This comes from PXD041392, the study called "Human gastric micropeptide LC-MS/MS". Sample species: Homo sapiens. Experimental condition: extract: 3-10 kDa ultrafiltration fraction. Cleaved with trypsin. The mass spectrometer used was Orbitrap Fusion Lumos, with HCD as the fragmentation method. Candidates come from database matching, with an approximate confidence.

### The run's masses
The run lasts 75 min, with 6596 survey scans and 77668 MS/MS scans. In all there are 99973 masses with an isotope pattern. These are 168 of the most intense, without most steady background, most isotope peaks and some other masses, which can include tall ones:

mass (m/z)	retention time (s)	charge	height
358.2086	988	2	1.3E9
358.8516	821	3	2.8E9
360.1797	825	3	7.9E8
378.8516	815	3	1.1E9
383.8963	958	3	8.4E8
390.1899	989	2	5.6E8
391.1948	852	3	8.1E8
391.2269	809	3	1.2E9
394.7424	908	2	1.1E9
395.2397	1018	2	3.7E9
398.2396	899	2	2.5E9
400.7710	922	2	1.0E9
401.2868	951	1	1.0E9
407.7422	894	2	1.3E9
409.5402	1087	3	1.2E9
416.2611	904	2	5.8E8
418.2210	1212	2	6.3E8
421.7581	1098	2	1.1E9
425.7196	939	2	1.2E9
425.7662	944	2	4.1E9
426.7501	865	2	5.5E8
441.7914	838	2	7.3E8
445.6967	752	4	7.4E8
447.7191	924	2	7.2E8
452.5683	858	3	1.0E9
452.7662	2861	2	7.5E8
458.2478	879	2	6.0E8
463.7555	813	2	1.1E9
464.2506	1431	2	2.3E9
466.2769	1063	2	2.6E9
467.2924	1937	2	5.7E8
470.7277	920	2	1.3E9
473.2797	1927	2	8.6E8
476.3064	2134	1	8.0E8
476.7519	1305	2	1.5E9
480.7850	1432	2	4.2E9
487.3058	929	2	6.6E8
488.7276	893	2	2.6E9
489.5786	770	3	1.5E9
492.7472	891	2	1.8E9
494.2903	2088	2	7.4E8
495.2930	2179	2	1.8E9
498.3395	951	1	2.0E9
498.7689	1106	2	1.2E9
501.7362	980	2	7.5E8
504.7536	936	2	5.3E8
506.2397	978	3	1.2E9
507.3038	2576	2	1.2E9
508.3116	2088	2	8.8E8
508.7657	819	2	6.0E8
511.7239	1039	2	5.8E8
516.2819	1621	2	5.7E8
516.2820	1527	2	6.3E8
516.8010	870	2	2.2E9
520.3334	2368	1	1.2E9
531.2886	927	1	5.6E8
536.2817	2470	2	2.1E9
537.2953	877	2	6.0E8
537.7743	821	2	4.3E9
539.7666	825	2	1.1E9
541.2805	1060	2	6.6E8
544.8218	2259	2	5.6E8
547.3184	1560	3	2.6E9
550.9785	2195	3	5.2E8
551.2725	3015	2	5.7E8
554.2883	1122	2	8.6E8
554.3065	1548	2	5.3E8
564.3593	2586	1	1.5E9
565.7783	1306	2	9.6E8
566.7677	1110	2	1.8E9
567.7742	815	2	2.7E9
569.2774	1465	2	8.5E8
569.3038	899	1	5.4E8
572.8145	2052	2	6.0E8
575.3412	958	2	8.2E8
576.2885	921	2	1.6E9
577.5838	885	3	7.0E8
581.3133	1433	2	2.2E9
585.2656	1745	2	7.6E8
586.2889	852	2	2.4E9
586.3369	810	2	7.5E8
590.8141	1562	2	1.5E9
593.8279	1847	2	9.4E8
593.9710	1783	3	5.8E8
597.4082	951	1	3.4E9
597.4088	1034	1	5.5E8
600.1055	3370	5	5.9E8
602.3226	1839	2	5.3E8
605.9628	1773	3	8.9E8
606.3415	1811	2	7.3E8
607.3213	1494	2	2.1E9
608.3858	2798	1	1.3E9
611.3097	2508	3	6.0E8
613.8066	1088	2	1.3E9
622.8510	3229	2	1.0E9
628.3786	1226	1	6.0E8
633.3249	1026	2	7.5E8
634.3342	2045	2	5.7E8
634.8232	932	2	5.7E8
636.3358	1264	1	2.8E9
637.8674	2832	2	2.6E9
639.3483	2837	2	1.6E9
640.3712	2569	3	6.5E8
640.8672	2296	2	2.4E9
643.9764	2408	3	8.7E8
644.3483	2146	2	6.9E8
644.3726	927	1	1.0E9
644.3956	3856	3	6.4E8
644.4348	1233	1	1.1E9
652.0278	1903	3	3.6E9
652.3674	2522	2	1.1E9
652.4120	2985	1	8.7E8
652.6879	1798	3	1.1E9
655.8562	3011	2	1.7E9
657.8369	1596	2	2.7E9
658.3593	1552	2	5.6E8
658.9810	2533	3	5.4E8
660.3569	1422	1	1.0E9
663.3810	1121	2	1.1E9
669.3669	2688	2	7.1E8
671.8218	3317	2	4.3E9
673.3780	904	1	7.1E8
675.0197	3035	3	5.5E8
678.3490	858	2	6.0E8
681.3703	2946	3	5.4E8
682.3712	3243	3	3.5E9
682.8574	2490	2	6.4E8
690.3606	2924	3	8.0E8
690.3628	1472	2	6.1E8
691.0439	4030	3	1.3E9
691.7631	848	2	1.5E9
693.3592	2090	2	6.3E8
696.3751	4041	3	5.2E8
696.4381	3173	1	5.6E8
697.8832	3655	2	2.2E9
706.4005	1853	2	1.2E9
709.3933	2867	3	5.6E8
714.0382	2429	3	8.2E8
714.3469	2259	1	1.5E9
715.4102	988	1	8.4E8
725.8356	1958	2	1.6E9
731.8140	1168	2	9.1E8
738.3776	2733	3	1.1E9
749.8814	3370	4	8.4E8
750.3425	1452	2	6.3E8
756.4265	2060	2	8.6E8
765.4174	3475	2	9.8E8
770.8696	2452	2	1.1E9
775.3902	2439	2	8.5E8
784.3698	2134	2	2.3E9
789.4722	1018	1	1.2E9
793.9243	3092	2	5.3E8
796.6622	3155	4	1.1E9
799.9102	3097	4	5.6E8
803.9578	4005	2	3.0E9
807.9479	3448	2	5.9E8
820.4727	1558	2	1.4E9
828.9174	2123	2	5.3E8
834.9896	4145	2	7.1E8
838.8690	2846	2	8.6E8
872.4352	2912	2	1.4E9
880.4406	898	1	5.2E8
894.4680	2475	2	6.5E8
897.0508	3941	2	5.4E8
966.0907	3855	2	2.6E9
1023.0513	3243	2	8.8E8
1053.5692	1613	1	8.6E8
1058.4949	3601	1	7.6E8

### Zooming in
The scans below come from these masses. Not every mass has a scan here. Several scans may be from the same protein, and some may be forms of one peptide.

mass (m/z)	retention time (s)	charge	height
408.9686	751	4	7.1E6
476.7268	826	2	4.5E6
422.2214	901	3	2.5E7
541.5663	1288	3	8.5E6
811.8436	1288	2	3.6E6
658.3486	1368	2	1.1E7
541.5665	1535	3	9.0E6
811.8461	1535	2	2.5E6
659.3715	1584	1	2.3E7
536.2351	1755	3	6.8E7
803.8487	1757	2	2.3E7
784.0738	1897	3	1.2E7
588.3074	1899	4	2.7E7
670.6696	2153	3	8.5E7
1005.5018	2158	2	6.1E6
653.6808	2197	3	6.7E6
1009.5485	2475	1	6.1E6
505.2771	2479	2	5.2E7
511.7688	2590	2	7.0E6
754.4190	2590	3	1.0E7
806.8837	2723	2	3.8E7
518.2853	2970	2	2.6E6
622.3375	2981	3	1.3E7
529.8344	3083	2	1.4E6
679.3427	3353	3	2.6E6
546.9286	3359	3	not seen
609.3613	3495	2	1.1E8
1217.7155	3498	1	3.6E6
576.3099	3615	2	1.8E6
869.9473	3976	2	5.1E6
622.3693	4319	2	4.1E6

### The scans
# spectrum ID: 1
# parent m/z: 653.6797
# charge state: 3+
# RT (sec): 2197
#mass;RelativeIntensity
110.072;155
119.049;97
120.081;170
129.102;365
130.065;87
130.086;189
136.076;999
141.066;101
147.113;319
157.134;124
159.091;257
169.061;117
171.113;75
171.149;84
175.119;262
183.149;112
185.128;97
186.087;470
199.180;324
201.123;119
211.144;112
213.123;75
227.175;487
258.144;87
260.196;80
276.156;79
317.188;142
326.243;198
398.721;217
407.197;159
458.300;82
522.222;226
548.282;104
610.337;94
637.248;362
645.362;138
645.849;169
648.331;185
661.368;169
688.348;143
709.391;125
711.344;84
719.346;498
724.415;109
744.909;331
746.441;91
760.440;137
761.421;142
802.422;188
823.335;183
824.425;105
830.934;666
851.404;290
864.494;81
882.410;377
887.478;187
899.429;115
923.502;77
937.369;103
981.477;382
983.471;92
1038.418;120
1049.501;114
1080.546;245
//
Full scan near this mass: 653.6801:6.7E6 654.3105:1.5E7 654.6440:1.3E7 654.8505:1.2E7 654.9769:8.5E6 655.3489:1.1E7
Putative peptide: ANIGDAQAMGQRPITFLR [90%]
From: Alanine aminotransferase 1 (GPT, P24298)
Ion assignments: {"y(1)": 175.12, "y(11)²⁺": 645.36, "y(12)²⁺": 709.39, "y(13)²⁺": 744.91, "y(14)²⁺": 802.42, "y(15)²⁺": 830.93, "y(16)²⁺": 887.48, "b(2)": 186.09, "b(2)-NH3": 169.06, "immonium F": 120.08}

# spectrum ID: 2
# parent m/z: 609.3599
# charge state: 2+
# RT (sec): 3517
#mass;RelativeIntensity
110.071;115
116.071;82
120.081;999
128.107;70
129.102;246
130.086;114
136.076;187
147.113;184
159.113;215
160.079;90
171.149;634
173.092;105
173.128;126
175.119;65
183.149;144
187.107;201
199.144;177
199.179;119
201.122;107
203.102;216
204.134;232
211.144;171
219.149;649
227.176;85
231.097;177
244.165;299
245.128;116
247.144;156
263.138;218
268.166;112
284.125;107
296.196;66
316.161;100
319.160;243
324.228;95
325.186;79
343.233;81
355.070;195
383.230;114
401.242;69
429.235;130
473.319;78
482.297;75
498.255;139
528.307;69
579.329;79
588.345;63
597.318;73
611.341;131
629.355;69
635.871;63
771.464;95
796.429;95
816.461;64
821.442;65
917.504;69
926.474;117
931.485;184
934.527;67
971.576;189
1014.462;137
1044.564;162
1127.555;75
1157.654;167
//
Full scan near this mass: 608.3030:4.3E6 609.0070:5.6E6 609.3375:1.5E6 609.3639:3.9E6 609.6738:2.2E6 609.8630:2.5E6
Putative peptide: FVSISDLLVPK [99%]
From: Rab GDP dissociation inhibitor beta (GDI2, P50395)
Ion assignments: {"y(1)": 147.11, "y(2)": 244.17, "y(3)": 343.23, "y(7)": 771.46, "y(9)": 971.58, "b(2)": 247.14, "y(1)-H2O": 129.10, "y(1)-NH3": 130.09, "a(2)": 219.15, "ISDL internal": 429.24, "immonium F": 120.08}
Likely interfering peptide: TENPLILIDEVDKIGR [z=3] - y(1) 175.12, b(2) 231.10, y(4) 473.32, y(5) 588.35, y(7) 816.46, y(8) 931.49, y(9) 1044.56, y(10) 1157.65

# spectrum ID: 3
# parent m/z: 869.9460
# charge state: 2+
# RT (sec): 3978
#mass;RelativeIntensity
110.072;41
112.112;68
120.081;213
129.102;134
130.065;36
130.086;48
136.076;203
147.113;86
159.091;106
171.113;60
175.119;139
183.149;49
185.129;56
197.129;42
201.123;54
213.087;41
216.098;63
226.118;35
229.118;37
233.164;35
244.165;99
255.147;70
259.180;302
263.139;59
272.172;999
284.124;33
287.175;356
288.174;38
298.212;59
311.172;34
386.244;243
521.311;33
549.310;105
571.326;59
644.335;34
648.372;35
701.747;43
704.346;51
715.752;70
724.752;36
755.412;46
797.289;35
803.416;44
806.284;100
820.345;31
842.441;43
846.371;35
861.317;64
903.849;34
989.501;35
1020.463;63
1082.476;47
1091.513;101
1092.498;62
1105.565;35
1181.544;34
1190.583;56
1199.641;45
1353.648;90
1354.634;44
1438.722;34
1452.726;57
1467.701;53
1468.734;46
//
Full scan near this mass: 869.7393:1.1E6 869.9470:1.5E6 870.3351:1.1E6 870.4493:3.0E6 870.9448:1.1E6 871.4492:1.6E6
Putative peptide: [+26.0157]-FLVYVANFDEKDPR [80%]; anything else [20%]
From: Rab GDP dissociation inhibitor beta (GDI2, P50395), if the peptide is right
Ion assignments: {"y(1)": 175.12, "y(2)": 272.17, "y(5)": 644.34, "y(8)": 1020.46, "y(9)": 1091.51, "y(10)": 1190.58, "y(11)": 1353.65, "y(12)": 1452.73, "b(2)": 287.18, "b(3)": 386.24, "b(4)": 549.31, "b(5)": 648.37, "b(12)": 1467.70, "y(2)-NH3": 255.15, "a(2)": 259.18, "a(4)": 521.31, "VA internal": 171.11, "DP internal": 213.09, "VY internal": 263.14, "immonium F": 120.08, "immonium Y": 136.08}

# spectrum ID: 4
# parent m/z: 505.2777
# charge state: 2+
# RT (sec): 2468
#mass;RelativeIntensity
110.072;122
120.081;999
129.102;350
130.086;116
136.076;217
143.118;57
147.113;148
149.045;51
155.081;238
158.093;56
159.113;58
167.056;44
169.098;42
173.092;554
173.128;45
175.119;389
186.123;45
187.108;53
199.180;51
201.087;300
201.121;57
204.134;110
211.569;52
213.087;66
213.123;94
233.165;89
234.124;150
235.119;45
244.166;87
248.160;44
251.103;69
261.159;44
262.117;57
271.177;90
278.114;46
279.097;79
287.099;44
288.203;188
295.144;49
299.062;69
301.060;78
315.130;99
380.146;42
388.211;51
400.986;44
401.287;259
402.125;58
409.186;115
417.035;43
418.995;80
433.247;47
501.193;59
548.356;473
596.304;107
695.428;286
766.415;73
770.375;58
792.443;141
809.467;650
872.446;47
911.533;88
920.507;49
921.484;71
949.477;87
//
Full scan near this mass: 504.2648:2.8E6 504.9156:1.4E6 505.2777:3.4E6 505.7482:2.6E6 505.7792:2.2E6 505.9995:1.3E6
Putative peptide: AENFFILR [99%]
From: Actin-related protein 2/3 complex subunit 4 (ARPC4, P59998)
Ion assignments: {"y(1)": 175.12, "y(2)": 288.20, "y(3)": 401.29, "y(4)": 548.36, "y(5)": 695.43, "y(6)": 809.47, "b(2)": 201.09, "b(3)": 315.13, "y(1)-NH3": 158.09, "y(2)-NH3": 271.18, "y(6)-NH3": 792.44, "y(7)-H2O": 920.51, "y(7)-NH3": 921.48, "a(2)": 173.09, "FI-CO internal": 233.17, "NF-CO internal": 234.12, "FI internal": 261.16, "NF internal": 262.12, "FF internal": 295.14, "NFF internal": 409.19, "immonium F": 120.08}

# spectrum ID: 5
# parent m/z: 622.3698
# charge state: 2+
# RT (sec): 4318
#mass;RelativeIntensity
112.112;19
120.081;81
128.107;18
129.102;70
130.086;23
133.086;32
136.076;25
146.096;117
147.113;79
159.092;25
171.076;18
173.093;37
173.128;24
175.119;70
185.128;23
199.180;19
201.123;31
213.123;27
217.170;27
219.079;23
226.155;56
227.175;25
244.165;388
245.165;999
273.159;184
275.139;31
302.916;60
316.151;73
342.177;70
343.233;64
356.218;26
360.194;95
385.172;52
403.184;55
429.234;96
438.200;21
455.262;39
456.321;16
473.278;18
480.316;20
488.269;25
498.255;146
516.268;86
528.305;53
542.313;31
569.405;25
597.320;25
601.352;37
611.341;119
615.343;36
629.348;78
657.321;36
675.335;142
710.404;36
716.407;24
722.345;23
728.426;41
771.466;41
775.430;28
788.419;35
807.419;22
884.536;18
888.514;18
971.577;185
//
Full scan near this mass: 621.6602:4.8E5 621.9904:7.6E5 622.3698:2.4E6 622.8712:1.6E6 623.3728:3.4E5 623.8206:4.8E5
Against scan 2, this peptide measures about 26.02 Da heavier. Shared peaks include that scan's y(1), y(2), y(3), y(7) and y(9). Shifted by that mass: that scan's b(2) to 273.16.
Putative peptide: [+26.0157]-FVSISDLLVPK [90%]
From: Rab GDP dissociation inhibitor beta (GDI2, P50395)
Ion assignments: {"y(1)": 147.11, "y(2)": 244.17, "y(3)": 343.23, "y(4)": 456.32, "y(5)": 569.41, "y(7)": 771.47, "y(8)": 884.54, "y(9)": 971.58, "b(2)": 273.16, "b(3)": 360.19, "b(4)": 473.28, "b(6)": 675.34, "b(7)": 788.42, "y(1)-H2O": 129.10, "y(1)-NH3": 130.09, "y(2)-H2O": 226.16, "b(3)-H2O": 342.18, "b(4)-H2O": 455.26, "b(6)-H2O": 657.32, "a(1)": 146.10, "a(2)": 245.17, "SI-CO internal": 173.13, "LL-CO internal": 199.18, "SI internal": 201.12, "LL internal": 227.18, "ISD internal": 316.15, "SISD internal": 403.18, "ISDL internal": 429.23, "immonium F": 120.08}

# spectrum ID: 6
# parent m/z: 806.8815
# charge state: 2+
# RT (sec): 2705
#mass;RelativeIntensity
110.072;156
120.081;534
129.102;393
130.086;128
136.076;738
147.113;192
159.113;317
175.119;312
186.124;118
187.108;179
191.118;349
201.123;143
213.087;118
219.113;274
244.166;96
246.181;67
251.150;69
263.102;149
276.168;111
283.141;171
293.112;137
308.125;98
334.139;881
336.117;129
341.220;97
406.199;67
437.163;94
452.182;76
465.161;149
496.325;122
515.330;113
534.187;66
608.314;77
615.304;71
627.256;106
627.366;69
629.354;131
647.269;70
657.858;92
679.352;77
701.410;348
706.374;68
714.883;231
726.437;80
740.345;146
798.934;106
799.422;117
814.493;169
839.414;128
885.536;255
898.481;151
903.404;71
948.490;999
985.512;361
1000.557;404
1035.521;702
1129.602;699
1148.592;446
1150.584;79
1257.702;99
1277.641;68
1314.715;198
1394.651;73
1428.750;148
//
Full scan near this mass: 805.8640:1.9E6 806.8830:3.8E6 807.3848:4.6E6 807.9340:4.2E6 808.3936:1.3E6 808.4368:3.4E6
Putative peptide: AFDMYSGDVMHLVK [99%]
From: Protein FAM3D (FAM3D, Q96BQ1)
Ion assignments: {"y(1)": 147.11, "y(2)": 246.18, "y(4)": 496.33, "y(5)": 627.37, "y(6)": 726.44, "y(8)": 898.48, "y(9)": 985.51, "y(12)": 1394.65, "b(2)": 219.11, "b(3)": 334.14, "y(1)-H2O": 129.10, "y(1)-NH3": 130.09, "a(2)": 191.12, "YSG internal": 308.13, "immonium H": 110.07, "immonium F": 120.08, "immonium Y": 136.08}

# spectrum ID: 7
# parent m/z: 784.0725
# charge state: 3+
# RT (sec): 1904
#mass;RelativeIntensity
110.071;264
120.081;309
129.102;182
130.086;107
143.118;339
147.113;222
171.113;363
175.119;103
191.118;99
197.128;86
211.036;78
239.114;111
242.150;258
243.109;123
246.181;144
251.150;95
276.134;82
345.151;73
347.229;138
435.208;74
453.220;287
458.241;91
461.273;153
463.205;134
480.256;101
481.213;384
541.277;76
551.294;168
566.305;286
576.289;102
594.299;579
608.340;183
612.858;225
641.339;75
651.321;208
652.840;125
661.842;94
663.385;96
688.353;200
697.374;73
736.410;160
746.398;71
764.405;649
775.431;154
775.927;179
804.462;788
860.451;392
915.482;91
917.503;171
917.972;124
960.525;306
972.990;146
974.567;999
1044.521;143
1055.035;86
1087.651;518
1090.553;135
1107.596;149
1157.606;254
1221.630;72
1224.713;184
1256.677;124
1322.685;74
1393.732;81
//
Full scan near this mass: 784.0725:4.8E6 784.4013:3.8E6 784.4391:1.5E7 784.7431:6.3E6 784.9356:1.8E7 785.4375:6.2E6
Putative peptide: AVAFQNPQTHVIENLHAAAYR [99%]
From: Cytochrome b-c1 complex subunit 2, mitochondrial (UQCRC2, P22695)
Ion assignments: {"y(1)": 175.12, "y(4)": 480.26, "y(5)": 551.29, "y(6)": 688.35, "y(8)": 915.48, "y(8)²⁺": 458.24, "y(9)": 1044.52, "y(10)": 1157.61, "y(11)": 1256.68, "y(12)": 1393.73, "y(12)²⁺": 697.37, "y(15)²⁺": 860.45, "y(18)²⁺": 1055.04, "y(19)²⁺": 1090.55, "b(2)": 171.11, "b(3)": 242.15, "y(17)-NH3²⁺": 972.99, "a(2)": 143.12, "immonium H": 110.07, "immonium F": 120.08}
Likely interfering peptide: GGQTHLGLPVFNTVK [z=2] - y(1) 147.11, b(3) 243.11, y(2) 246.18, y(3) 347.23, y(4) 461.27, b(5) 481.21, b(6) 594.30, y(5) 608.34, b(7) 651.32, b(8) 764.41, y(7) 804.46, b(10) 960.53, y(9) 974.57, y(10) 1087.65, b(11) 1107.60, b(12) 1221.63, y(11) 1224.71, b(13) 1322.69

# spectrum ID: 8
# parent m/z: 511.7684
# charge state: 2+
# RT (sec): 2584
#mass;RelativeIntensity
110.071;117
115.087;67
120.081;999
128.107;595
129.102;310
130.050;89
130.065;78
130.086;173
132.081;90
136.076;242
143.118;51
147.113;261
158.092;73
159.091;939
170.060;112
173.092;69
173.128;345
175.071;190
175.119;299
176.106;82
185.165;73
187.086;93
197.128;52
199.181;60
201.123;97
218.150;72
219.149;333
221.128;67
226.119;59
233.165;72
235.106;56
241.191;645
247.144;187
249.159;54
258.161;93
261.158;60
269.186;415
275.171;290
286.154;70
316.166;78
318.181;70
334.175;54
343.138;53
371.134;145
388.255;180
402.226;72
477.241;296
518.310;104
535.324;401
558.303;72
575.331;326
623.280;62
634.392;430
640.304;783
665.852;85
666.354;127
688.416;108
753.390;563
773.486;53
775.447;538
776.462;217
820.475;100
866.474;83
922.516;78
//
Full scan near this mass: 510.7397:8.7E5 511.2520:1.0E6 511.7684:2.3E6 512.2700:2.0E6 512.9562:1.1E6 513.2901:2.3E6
Putative peptide: DSWVFIGAK [99%]
From: Protein FAM3D (FAM3D, Q96BQ1)
Ion assignments: {"y(1)": 147.11, "y(2)": 218.15, "y(3)": 275.17, "y(4)": 388.26, "y(5)": 535.32, "y(6)": 634.39, "y(7)": 820.48, "y(1)-H2O": 129.10, "y(1)-NH3": 130.09, "y(2)-NH3": 201.12, "y(7)-NH3²⁺": 402.23, "b(3)-H2O": 371.13, "a(2)": 175.07, "FIG internal": 318.18, "immonium F": 120.08, "immonium W": 159.09}

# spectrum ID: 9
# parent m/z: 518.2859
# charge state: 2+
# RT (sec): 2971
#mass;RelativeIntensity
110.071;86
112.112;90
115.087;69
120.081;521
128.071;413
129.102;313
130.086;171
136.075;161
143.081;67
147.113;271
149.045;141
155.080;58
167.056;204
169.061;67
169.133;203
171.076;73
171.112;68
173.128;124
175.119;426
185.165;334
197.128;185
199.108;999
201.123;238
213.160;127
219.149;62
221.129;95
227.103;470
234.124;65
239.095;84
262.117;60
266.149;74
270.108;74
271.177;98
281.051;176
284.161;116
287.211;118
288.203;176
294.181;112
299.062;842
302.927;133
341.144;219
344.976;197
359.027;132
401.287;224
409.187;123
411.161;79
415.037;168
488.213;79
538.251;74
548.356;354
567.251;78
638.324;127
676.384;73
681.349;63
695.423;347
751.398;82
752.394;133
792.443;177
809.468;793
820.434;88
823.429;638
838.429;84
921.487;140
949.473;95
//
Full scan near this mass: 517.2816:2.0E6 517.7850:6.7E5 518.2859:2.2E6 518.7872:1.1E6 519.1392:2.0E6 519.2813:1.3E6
Against scan 4, this peptide measures about 26.02 Da heavier. Shared peaks include that scan's y(1), y(2), y(3), y(4), y(5) and y(6). Shifted by that mass: scan 4's b(2) to 227.10, b(3) to 341.14.
Putative peptide: [+26.0157]-AENFFILR [85%]; anything else [15%]
From: Actin-related protein 2/3 complex subunit 4 (ARPC4, P59998)
Ion assignments: {"y(1)": 175.12, "y(2)": 288.20, "y(3)": 401.29, "y(4)": 548.36, "y(5)": 695.42, "y(6)": 809.47, "b(2)": 227.10, "b(3)": 341.14, "b(4)": 488.21, "y(2)-NH3": 271.18, "y(6)-NH3": 792.44, "y(7)-NH3": 921.49, "a(2)": 199.11, "NFF internal": 409.19, "immonium F": 120.08}

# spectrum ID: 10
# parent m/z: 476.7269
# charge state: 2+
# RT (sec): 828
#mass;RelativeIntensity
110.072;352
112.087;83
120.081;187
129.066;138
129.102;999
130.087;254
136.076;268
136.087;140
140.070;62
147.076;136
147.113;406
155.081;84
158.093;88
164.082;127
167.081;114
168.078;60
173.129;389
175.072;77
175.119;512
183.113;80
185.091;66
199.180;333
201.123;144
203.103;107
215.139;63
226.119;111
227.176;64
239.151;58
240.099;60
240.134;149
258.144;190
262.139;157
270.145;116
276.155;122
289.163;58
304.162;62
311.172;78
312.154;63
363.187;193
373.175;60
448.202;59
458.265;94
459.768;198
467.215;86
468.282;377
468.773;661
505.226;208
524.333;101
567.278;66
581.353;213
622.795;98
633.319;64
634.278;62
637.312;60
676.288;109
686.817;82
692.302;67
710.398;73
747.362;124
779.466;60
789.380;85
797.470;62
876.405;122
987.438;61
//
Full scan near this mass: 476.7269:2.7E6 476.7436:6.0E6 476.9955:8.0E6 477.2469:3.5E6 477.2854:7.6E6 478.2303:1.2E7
Putative peptide: [+26.0157]-HLEEENR [40%]; anything else [60%]
From: Methylglutaconyl-CoA hydratase, mitochondrial (AUH, Q13825), if the peptide is right
Ion assignments: {"y(1)": 175.12, "y(2)": 289.16, "y(5)": 676.29, "y(6)": 789.38, "b(1)": 164.08, "y(1)-NH3": 158.09, "a(1)": 136.09, "immonium H": 110.07, "immonium R-NH3": 112.09}

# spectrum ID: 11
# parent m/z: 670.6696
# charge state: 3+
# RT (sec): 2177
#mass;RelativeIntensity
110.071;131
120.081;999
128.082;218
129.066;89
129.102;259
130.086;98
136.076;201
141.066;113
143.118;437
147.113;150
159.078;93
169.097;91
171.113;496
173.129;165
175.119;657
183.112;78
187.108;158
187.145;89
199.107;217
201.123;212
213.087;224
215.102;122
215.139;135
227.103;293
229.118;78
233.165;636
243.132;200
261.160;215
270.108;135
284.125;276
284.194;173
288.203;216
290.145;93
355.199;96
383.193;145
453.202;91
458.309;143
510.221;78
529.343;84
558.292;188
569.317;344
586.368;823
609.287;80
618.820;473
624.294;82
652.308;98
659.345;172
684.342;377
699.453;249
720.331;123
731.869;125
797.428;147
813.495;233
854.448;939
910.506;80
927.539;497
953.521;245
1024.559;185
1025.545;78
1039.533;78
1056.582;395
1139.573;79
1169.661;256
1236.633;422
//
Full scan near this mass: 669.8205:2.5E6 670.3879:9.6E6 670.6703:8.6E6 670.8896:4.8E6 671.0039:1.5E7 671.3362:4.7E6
Putative peptide: FLGTEPEPDAVGLDSGHIR [99%]
From: Thiosulfate sulfurtransferase (TST, Q16762)
Ion assignments: {"y(1)": 175.12, "y(2)": 288.20, "y(5)": 569.32, "y(6)": 684.34, "y(7)": 797.43, "y(8)": 854.45, "y(9)": 953.52, "y(10)": 1024.56, "y(11)": 1139.57, "y(12)": 1236.63, "y(12)²⁺": 618.82, "y(14)²⁺": 731.87, "b(2)": 261.16, "a(2)": 233.17, "GT-H2O internal": 141.07, "GT internal": 159.08, "EP-CO internal": 199.11, "LD-CO internal": 201.12, "PD internal": 213.09, "EP internal": 227.10, "LD internal": 229.12, "PDA internal": 284.13, "PDAV internal": 383.19, "PEPDA internal": 510.22, "PEPDAV internal": 609.29, "immonium H": 110.07, "immonium F": 120.08}
Likely interfering peptide: AVLENNLGAAVLR [z=2] - b(2) 171.11, y(4) 458.31, y(5) 529.34, y(6) 586.37, y(7) 699.45, y(8) 813.50, y(9) 927.54, y(10) 1056.58, y(11) 1169.66

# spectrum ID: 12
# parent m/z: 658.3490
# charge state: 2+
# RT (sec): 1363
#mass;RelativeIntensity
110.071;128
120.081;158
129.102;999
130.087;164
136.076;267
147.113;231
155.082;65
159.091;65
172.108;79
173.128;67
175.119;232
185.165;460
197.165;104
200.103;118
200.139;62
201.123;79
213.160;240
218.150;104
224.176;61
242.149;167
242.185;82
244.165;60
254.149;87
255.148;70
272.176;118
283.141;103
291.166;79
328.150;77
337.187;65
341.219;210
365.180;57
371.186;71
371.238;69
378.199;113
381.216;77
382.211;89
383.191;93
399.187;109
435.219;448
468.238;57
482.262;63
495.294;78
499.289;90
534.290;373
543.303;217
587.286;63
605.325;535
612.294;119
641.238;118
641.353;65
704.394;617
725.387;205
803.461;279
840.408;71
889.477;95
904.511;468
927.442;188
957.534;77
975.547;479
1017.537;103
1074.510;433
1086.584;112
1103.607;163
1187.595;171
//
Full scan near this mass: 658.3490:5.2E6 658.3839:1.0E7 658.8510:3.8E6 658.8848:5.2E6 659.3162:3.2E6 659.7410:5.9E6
Putative peptide: KLFSDLGSSYAK [99%]
From: Protein FAM3D (FAM3D, Q96BQ1)
Ion assignments: {"y(1)": 147.11, "y(2)": 218.15, "y(3)": 381.22, "y(4)": 468.24, "y(6)": 612.29, "y(7)": 725.39, "y(8)": 840.41, "y(9)": 927.44, "y(10)": 1074.51, "y(11)": 1187.60, "b(2)": 242.19, "b(6)": 704.39, "y(1)-H2O": 129.10, "y(1)-NH3": 130.09, "y(2)-H2O": 200.14, "y(2)-NH3": 201.12, "b(2)-H2O": 224.18, "b(3)-H2O": 371.24, "immonium F": 120.08, "immonium Y": 136.08}
Likely interfering peptide: VLQATVVAVGSGSK [z=2] - b(2) 213.16, y(3) 291.17, b(3) 341.22, y(4) 378.20, y(5) 435.22, y(6) 534.29, y(7) 605.33, y(9) 803.46, y(10) 904.51, y(11) 975.55, y(12) 1103.61

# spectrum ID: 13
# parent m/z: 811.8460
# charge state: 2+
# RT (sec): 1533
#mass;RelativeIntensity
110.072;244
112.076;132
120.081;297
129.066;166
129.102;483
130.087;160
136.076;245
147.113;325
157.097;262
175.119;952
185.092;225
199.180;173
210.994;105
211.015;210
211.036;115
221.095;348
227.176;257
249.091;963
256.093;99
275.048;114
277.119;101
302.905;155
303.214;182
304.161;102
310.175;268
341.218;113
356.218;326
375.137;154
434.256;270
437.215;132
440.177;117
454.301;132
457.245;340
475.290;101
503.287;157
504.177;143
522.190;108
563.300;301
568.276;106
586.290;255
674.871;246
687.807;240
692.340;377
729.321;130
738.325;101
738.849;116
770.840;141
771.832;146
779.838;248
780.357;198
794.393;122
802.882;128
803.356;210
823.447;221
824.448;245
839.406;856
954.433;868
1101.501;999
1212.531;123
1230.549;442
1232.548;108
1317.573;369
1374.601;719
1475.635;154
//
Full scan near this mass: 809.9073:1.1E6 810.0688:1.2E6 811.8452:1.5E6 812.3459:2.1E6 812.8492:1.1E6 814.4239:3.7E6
Putative peptide: M[+15.9949]TGSEFDFEEMKR [99%]
From: Rab GDP dissociation inhibitor beta (GDI2, P50395)
Ion assignments: {"y(1)": 175.12, "y(2)": 303.21, "y(3)": 434.26, "y(4)": 563.30, "y(5)": 692.34, "y(6)": 839.41, "y(7)": 954.43, "y(8)": 1101.50, "y(9)": 1230.55, "y(10)": 1317.57, "y(11)": 1374.60, "y(11)²⁺": 687.81, "y(12)": 1475.64, "y(12)²⁺": 738.33, "b(2)": 249.09, "b(5)": 522.19, "y(9)-H2O": 1212.53, "y(12)-H2O²⁺": 729.32, "b(2)-CH4SO": 185.09, "b(4)-H2O": 375.14, "b(5)-H2O": 504.18, "a(2)": 221.10, "EF internal": 277.12, "immonium F": 120.08}

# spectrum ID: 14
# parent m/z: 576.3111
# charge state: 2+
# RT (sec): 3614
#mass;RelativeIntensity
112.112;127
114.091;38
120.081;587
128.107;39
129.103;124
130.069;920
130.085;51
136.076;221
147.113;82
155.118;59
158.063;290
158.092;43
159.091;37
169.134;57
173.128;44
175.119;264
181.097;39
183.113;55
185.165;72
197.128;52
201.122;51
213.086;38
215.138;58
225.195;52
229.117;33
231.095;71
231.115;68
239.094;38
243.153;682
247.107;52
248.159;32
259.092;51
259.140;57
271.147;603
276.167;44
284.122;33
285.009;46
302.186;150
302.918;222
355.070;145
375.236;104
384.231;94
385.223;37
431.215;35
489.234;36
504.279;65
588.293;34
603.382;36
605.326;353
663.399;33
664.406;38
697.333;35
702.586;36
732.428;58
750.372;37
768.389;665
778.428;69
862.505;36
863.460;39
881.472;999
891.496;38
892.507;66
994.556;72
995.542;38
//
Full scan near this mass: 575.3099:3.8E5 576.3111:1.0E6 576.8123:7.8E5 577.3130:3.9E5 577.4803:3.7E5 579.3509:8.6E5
Putative peptide: [+26.0157]-MLLYTEVTR [85%]; anything else [15%]
From: Rab GDP dissociation inhibitor beta (GDI2, P50395) (or a close relative)
Ion assignments: {"y(1)": 175.12, "y(2)": 276.17, "y(3)": 375.24, "y(4)": 504.28, "y(5)": 605.33, "y(6)": 768.39, "y(7)": 881.47, "y(8)": 994.56, "b(1)": 158.06, "b(2)": 271.15, "b(3)": 384.23, "y(1)-NH3": 158.09, "y(2)-NH3": 259.14, "y(6)-H2O": 750.37, "y(7)-H2O": 863.46, "a(1)": 130.07, "a(2)": 243.15, "VT-CO internal": 173.13, "VT-H2O internal": 183.11, "VT internal": 201.12, "EV internal": 229.12, "TEVT internal": 431.22, "immonium Y": 136.08}

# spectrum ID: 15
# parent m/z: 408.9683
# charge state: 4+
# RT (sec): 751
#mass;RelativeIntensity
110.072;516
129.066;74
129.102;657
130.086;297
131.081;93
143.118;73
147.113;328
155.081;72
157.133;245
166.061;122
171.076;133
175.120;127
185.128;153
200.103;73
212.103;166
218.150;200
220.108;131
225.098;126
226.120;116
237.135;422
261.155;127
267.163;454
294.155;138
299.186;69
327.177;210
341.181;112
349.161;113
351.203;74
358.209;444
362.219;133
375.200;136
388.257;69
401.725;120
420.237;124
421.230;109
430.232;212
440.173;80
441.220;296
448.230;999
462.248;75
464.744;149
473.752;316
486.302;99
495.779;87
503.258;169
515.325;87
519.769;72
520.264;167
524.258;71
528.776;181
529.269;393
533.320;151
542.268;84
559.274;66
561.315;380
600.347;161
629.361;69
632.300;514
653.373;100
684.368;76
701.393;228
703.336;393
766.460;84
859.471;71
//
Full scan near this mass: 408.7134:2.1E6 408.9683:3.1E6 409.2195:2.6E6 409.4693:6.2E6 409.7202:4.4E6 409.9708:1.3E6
Putative peptide: [+26.0157]-RGSNTTSHLHQAVAK [80%]; anything else [20%]
From: Cytochrome b-c1 complex subunit 2, mitochondrial (UQCRC2, P22695), if the peptide is right
Ion assignments: {"y(1)": 147.11, "y(2)": 218.15, "y(4)": 388.26, "y(6)": 653.37, "y(7)": 766.46, "y(9)²⁺": 495.78, "b(3)": 327.18, "b(4)": 441.22, "b(5)": 542.27, "b(10)²⁺": 559.27, "y(1)-H2O": 129.10, "y(1)-NH3": 130.09, "b(5)-H2O": 524.26, "a(3)": 299.19, "immonium H": 110.07}

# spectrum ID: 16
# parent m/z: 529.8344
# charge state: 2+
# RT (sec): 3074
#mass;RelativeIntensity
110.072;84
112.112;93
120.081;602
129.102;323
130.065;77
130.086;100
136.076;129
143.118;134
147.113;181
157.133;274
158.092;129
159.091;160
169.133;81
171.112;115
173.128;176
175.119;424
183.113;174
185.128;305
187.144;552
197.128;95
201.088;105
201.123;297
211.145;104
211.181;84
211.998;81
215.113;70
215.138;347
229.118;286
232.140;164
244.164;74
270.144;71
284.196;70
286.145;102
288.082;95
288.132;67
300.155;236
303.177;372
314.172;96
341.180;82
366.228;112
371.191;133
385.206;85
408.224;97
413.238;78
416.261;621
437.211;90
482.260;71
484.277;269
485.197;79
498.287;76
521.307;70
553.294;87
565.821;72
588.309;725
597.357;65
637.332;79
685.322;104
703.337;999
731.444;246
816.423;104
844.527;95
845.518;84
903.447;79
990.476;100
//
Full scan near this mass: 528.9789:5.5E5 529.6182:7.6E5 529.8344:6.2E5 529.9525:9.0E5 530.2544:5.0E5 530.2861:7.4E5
Putative peptide: TILPLINFK [98%]
From: 1-phosphatidylinositol 4,5-bisphosphate phosphodiesterase gamma-2 (PLCG2, P16885)
Ion assignments: {"y(1)": 147.11, "y(3)": 408.22, "y(4)": 521.31, "y(6)": 731.44, "y(6)²⁺": 366.23, "y(7)": 844.53, "b(2)": 215.14, "y(1)-H2O": 129.10, "y(1)-NH3": 130.09, "b(2)-H2O": 197.13, "a(2)": 187.14, "immonium F": 120.08}

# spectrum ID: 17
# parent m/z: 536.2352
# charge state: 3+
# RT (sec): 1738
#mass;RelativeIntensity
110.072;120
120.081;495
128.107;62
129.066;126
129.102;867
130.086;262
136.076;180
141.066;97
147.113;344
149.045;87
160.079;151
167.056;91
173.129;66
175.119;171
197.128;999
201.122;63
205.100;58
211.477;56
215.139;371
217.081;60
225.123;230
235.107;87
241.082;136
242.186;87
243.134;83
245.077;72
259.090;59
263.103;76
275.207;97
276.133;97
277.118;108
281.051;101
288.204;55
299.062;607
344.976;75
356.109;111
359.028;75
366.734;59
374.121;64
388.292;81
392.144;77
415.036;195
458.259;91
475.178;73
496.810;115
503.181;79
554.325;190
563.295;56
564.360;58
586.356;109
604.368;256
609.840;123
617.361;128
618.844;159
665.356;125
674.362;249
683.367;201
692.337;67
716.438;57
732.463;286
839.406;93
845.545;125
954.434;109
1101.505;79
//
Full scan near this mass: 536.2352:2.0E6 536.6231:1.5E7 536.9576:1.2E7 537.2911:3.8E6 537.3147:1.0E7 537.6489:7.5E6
Compared with scan 13, the neutral mass is about 15.99 Da lighter. Shared peaks include that scan's y(1), y(4), y(5), y(6), y(7) and y(8).
Putative peptide: MTGSEFDFEEMKR [90%]
From: Rab GDP dissociation inhibitor beta (GDI2, P50395)
Ion assignments: {"y(1)": 175.12, "y(4)": 563.30, "y(5)": 692.34, "y(6)": 839.41, "y(7)": 954.43, "y(8)": 1101.51, "a(2)": 205.10, "immonium F": 120.08}

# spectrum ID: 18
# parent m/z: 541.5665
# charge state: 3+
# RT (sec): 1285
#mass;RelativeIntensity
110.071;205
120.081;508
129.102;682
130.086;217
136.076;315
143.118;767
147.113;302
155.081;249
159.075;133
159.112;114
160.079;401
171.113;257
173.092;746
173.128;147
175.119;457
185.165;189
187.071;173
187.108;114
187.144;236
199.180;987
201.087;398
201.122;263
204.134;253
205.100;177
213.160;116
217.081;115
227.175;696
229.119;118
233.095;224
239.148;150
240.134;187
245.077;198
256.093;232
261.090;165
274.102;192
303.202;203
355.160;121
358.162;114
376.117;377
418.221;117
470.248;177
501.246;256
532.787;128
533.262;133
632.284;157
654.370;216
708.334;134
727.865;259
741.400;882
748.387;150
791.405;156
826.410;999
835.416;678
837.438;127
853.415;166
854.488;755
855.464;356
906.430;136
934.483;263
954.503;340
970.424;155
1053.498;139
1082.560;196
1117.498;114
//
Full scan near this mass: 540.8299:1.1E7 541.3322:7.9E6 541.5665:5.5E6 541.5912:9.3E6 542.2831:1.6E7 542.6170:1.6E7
Relative to scan 17, the neutral mass is about 15.99 Da heavier. The peaks in common include scan 17's y(1). Shifted by that mass: scan 17's y(5) to 708.33, y(7) to 970.42, y(8) to 1117.50.
Putative peptide: MTGSEFDFEEM[+15.9949]KR [90%]
From: Rab GDP dissociation inhibitor beta (GDI2, P50395)
Ion assignments: {"y(1)": 175.12, "y(5)": 708.33, "y(7)": 970.42, "y(8)": 1117.50, "b(2)": 233.10, "y(6)-CH4SO": 791.41, "y(7)-CH4SO": 906.43, "y(8)-CH4SO": 1053.50, "a(2)": 205.10, "immonium F": 120.08}

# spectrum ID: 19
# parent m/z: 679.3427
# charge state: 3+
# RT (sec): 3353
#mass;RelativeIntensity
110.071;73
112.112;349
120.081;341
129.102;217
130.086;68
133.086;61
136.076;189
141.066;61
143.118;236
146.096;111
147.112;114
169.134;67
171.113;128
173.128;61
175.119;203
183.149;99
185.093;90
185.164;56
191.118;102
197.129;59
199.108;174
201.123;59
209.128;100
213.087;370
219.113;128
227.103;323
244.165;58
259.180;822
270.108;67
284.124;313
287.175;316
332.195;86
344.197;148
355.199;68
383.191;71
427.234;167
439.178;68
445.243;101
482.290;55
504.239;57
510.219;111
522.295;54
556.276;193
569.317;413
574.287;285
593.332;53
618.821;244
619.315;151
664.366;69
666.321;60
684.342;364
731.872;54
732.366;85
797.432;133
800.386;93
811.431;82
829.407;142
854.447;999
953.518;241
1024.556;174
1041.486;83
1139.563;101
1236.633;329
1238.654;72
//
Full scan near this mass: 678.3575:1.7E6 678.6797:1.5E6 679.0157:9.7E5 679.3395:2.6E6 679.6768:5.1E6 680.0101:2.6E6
Compared with scan 11, the neutral mass is about 26.02 Da heavier. Recurring here: scan 11's y(6), y(7), y(8), y(9), y(10), y(12), y(12)²⁺ and y(14)²⁺. Shifted by that mass: scan 11's b(2) to 287.18.
Putative peptide: [+26.0157]-FLGTEPEPDAVGLDSGHIR [85%]; anything else [15%]
From: Thiosulfate sulfurtransferase (TST, Q16762)
Ion assignments: {"y(1)": 175.12, "y(4)": 482.29, "y(5)": 569.32, "y(6)": 684.34, "y(7)": 797.43, "y(8)": 854.45, "y(9)": 953.52, "y(10)": 1024.56, "y(12)": 1236.63, "y(12)²⁺": 618.82, "y(14)²⁺": 731.87, "b(2)": 287.18, "b(3)": 344.20, "b(4)": 445.24, "b(5)": 574.29, "b(7)": 800.39, "b(4)-H2O": 427.23, "b(5)-H2O": 556.28, "a(1)": 146.10, "a(2)": 259.18, "LG-CO internal": 143.12, "LG internal": 171.11, "PD-CO internal": 185.09, "EP-CO internal": 199.11, "PD internal": 213.09, "EP internal": 227.10, "PDA internal": 284.12, "PDAV internal": 383.19, "PEPDA internal": 510.22, "immonium H": 110.07, "immonium F": 120.08}

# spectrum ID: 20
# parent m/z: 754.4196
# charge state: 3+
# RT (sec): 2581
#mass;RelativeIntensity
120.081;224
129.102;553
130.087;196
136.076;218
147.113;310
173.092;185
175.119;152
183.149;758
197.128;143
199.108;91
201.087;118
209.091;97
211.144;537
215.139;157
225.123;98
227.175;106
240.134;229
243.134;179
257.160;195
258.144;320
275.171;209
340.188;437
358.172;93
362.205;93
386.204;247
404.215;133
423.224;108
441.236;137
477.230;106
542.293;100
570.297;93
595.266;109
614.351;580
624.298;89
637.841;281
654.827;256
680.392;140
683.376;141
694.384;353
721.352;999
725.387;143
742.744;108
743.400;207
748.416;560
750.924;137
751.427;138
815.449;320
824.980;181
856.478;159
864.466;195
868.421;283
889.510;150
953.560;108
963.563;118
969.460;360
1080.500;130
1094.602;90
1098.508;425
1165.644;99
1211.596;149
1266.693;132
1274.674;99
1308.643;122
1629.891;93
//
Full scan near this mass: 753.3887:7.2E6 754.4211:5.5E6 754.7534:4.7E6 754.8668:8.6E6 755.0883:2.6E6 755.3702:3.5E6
Putative peptide: EPEKEIRPALELLEPIEQK [99%]
From: Rab GDP dissociation inhibitor beta (GDI2, P50395)
Ion assignments: {"y(1)": 147.11, "y(2)": 275.17, "y(3)": 404.22, "y(5)": 614.35, "y(6)": 743.40, "y(7)": 856.48, "y(14)²⁺": 824.98, "y(15)²⁺": 889.51, "y(16)²⁺": 953.56, "y(1)-H2O": 129.10, "y(1)-NH3": 130.09, "y(2)-H2O": 257.16, "y(2)-NH3": 258.14, "y(3)-H2O": 386.20, "y(6)-H2O": 725.39, "b(2)-H2O": 209.09, "b(5)-H2O": 595.27, "b(11)-H2O": 1274.67, "b(11)-H2O²⁺": 637.84, "b(12)-H2O²⁺": 694.38, "b(13)-H2O²⁺": 750.92, "b(14)-H2O": 1629.89, "b(14)-H2O²⁺": 815.45, "a(2)": 199.11, "p-H2O³⁺": 748.42, "LEP internal": 340.19, "b(13)-H2O²⁺ isotope": 751.43}

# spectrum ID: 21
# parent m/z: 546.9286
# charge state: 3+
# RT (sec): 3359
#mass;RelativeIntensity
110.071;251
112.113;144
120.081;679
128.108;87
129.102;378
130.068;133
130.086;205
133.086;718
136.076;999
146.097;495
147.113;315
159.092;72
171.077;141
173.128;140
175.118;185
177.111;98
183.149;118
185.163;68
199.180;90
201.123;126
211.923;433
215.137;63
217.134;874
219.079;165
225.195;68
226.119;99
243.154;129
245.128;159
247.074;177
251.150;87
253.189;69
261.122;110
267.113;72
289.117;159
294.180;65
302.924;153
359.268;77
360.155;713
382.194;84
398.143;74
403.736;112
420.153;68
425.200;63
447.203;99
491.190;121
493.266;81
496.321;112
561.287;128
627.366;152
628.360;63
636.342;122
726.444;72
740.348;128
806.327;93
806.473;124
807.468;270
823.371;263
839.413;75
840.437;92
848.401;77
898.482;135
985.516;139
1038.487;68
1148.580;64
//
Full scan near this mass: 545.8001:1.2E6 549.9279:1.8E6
Against scan 6, this peptide measures about 26.02 Da heavier. The peaks in common include that scan's y(1), y(4), y(5), y(6), y(8) and y(9). Shifted by that mass: scan 6's b(2) to 245.13, b(3) to 360.16.
Putative peptide: [+26.0157]-AFDMYSGDVMHLVK [90%]
From: Protein FAM3D (FAM3D, Q96BQ1)
Ion assignments: {"y(1)": 147.11, "y(3)": 359.27, "y(4)": 496.32, "y(5)": 627.37, "y(6)": 726.44, "y(8)": 898.48, "y(9)": 985.52, "y(9)²⁺": 493.27, "y(10)": 1148.58, "b(2)": 245.13, "b(3)": 360.16, "b(4)": 491.19, "y(1)-H2O": 129.10, "y(1)-NH3": 130.09, "a(2)": 217.13, "DM-CO internal": 219.08, "DM internal": 247.07, "HL internal": 251.15, "MHL internal": 382.19, "immonium H": 110.07, "immonium F": 120.08, "immonium Y": 136.08}

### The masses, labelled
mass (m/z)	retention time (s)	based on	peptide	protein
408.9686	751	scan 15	[+26.0157]-RGSNTTSHLHQAVAK (uncertain)	UQCRC2, if the peptide is right
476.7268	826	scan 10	[+26.0157]-HLEEENR (only a guess)	AUH, if the peptide is right
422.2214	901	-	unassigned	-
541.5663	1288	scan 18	MTGSEFDFEEM[+15.9949]KR	GDI2
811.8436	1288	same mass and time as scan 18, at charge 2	MTGSEFDFEEM[+15.9949]KR	GDI2
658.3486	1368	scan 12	KLFSDLGSSYAK	FAM3D
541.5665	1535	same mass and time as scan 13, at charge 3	M[+15.9949]TGSEFDFEEMKR	GDI2
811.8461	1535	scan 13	M[+15.9949]TGSEFDFEEMKR	GDI2
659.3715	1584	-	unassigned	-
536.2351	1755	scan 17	MTGSEFDFEEMKR	GDI2
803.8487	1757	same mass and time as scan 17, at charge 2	MTGSEFDFEEMKR	GDI2
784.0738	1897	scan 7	AVAFQNPQTHVIENLHAAAYR	UQCRC2
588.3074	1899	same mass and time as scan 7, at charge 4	AVAFQNPQTHVIENLHAAAYR	UQCRC2
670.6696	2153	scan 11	FLGTEPEPDAVGLDSGHIR	TST
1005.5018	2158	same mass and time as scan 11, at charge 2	FLGTEPEPDAVGLDSGHIR	TST
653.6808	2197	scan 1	ANIGDAQAMGQRPITFLR	GPT
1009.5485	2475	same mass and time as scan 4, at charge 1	AENFFILR	ARPC4
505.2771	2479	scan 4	AENFFILR	ARPC4
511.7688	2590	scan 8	DSWVFIGAK	FAM3D
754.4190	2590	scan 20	EPEKEIRPALELLEPIEQK	GDI2
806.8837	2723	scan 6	AFDMYSGDVMHLVK	FAM3D
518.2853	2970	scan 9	[+26.0157]-AENFFILR	ARPC4
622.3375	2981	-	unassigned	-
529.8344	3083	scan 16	TILPLINFK	PLCG2
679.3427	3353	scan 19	[+26.0157]-FLGTEPEPDAVGLDSGHIR	TST
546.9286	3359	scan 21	[+26.0157]-AFDMYSGDVMHLVK	FAM3D
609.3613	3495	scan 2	FVSISDLLVPK	GDI2
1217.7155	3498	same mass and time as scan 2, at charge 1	FVSISDLLVPK	GDI2
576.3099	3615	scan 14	[+26.0157]-MLLYTEVTR	GDI2 (or a close relative)
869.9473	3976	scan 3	[+26.0157]-FLVYVANFDEKDPR (uncertain)	GDI2, if the peptide is right
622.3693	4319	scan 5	[+26.0157]-FVSISDLLVPK	GDI2

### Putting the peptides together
- Scans 2, 5, 13, 14, 17, 18 and 20: 4 peptides of Rab GDP dissociation inhibitor beta (GDI2, P50395). These scans cover residues 90-98, 361-390 and 424-436 of its 445 residues. 1 of the peptides could also come from a close relative. Scan 3 may belong here too.
- Scans 6, 8, 12 and 21: 3 peptides of Protein FAM3D (FAM3D, Q96BQ1). These scans cover residues 118-131, 160-171 and 177-185 of its 224 residues.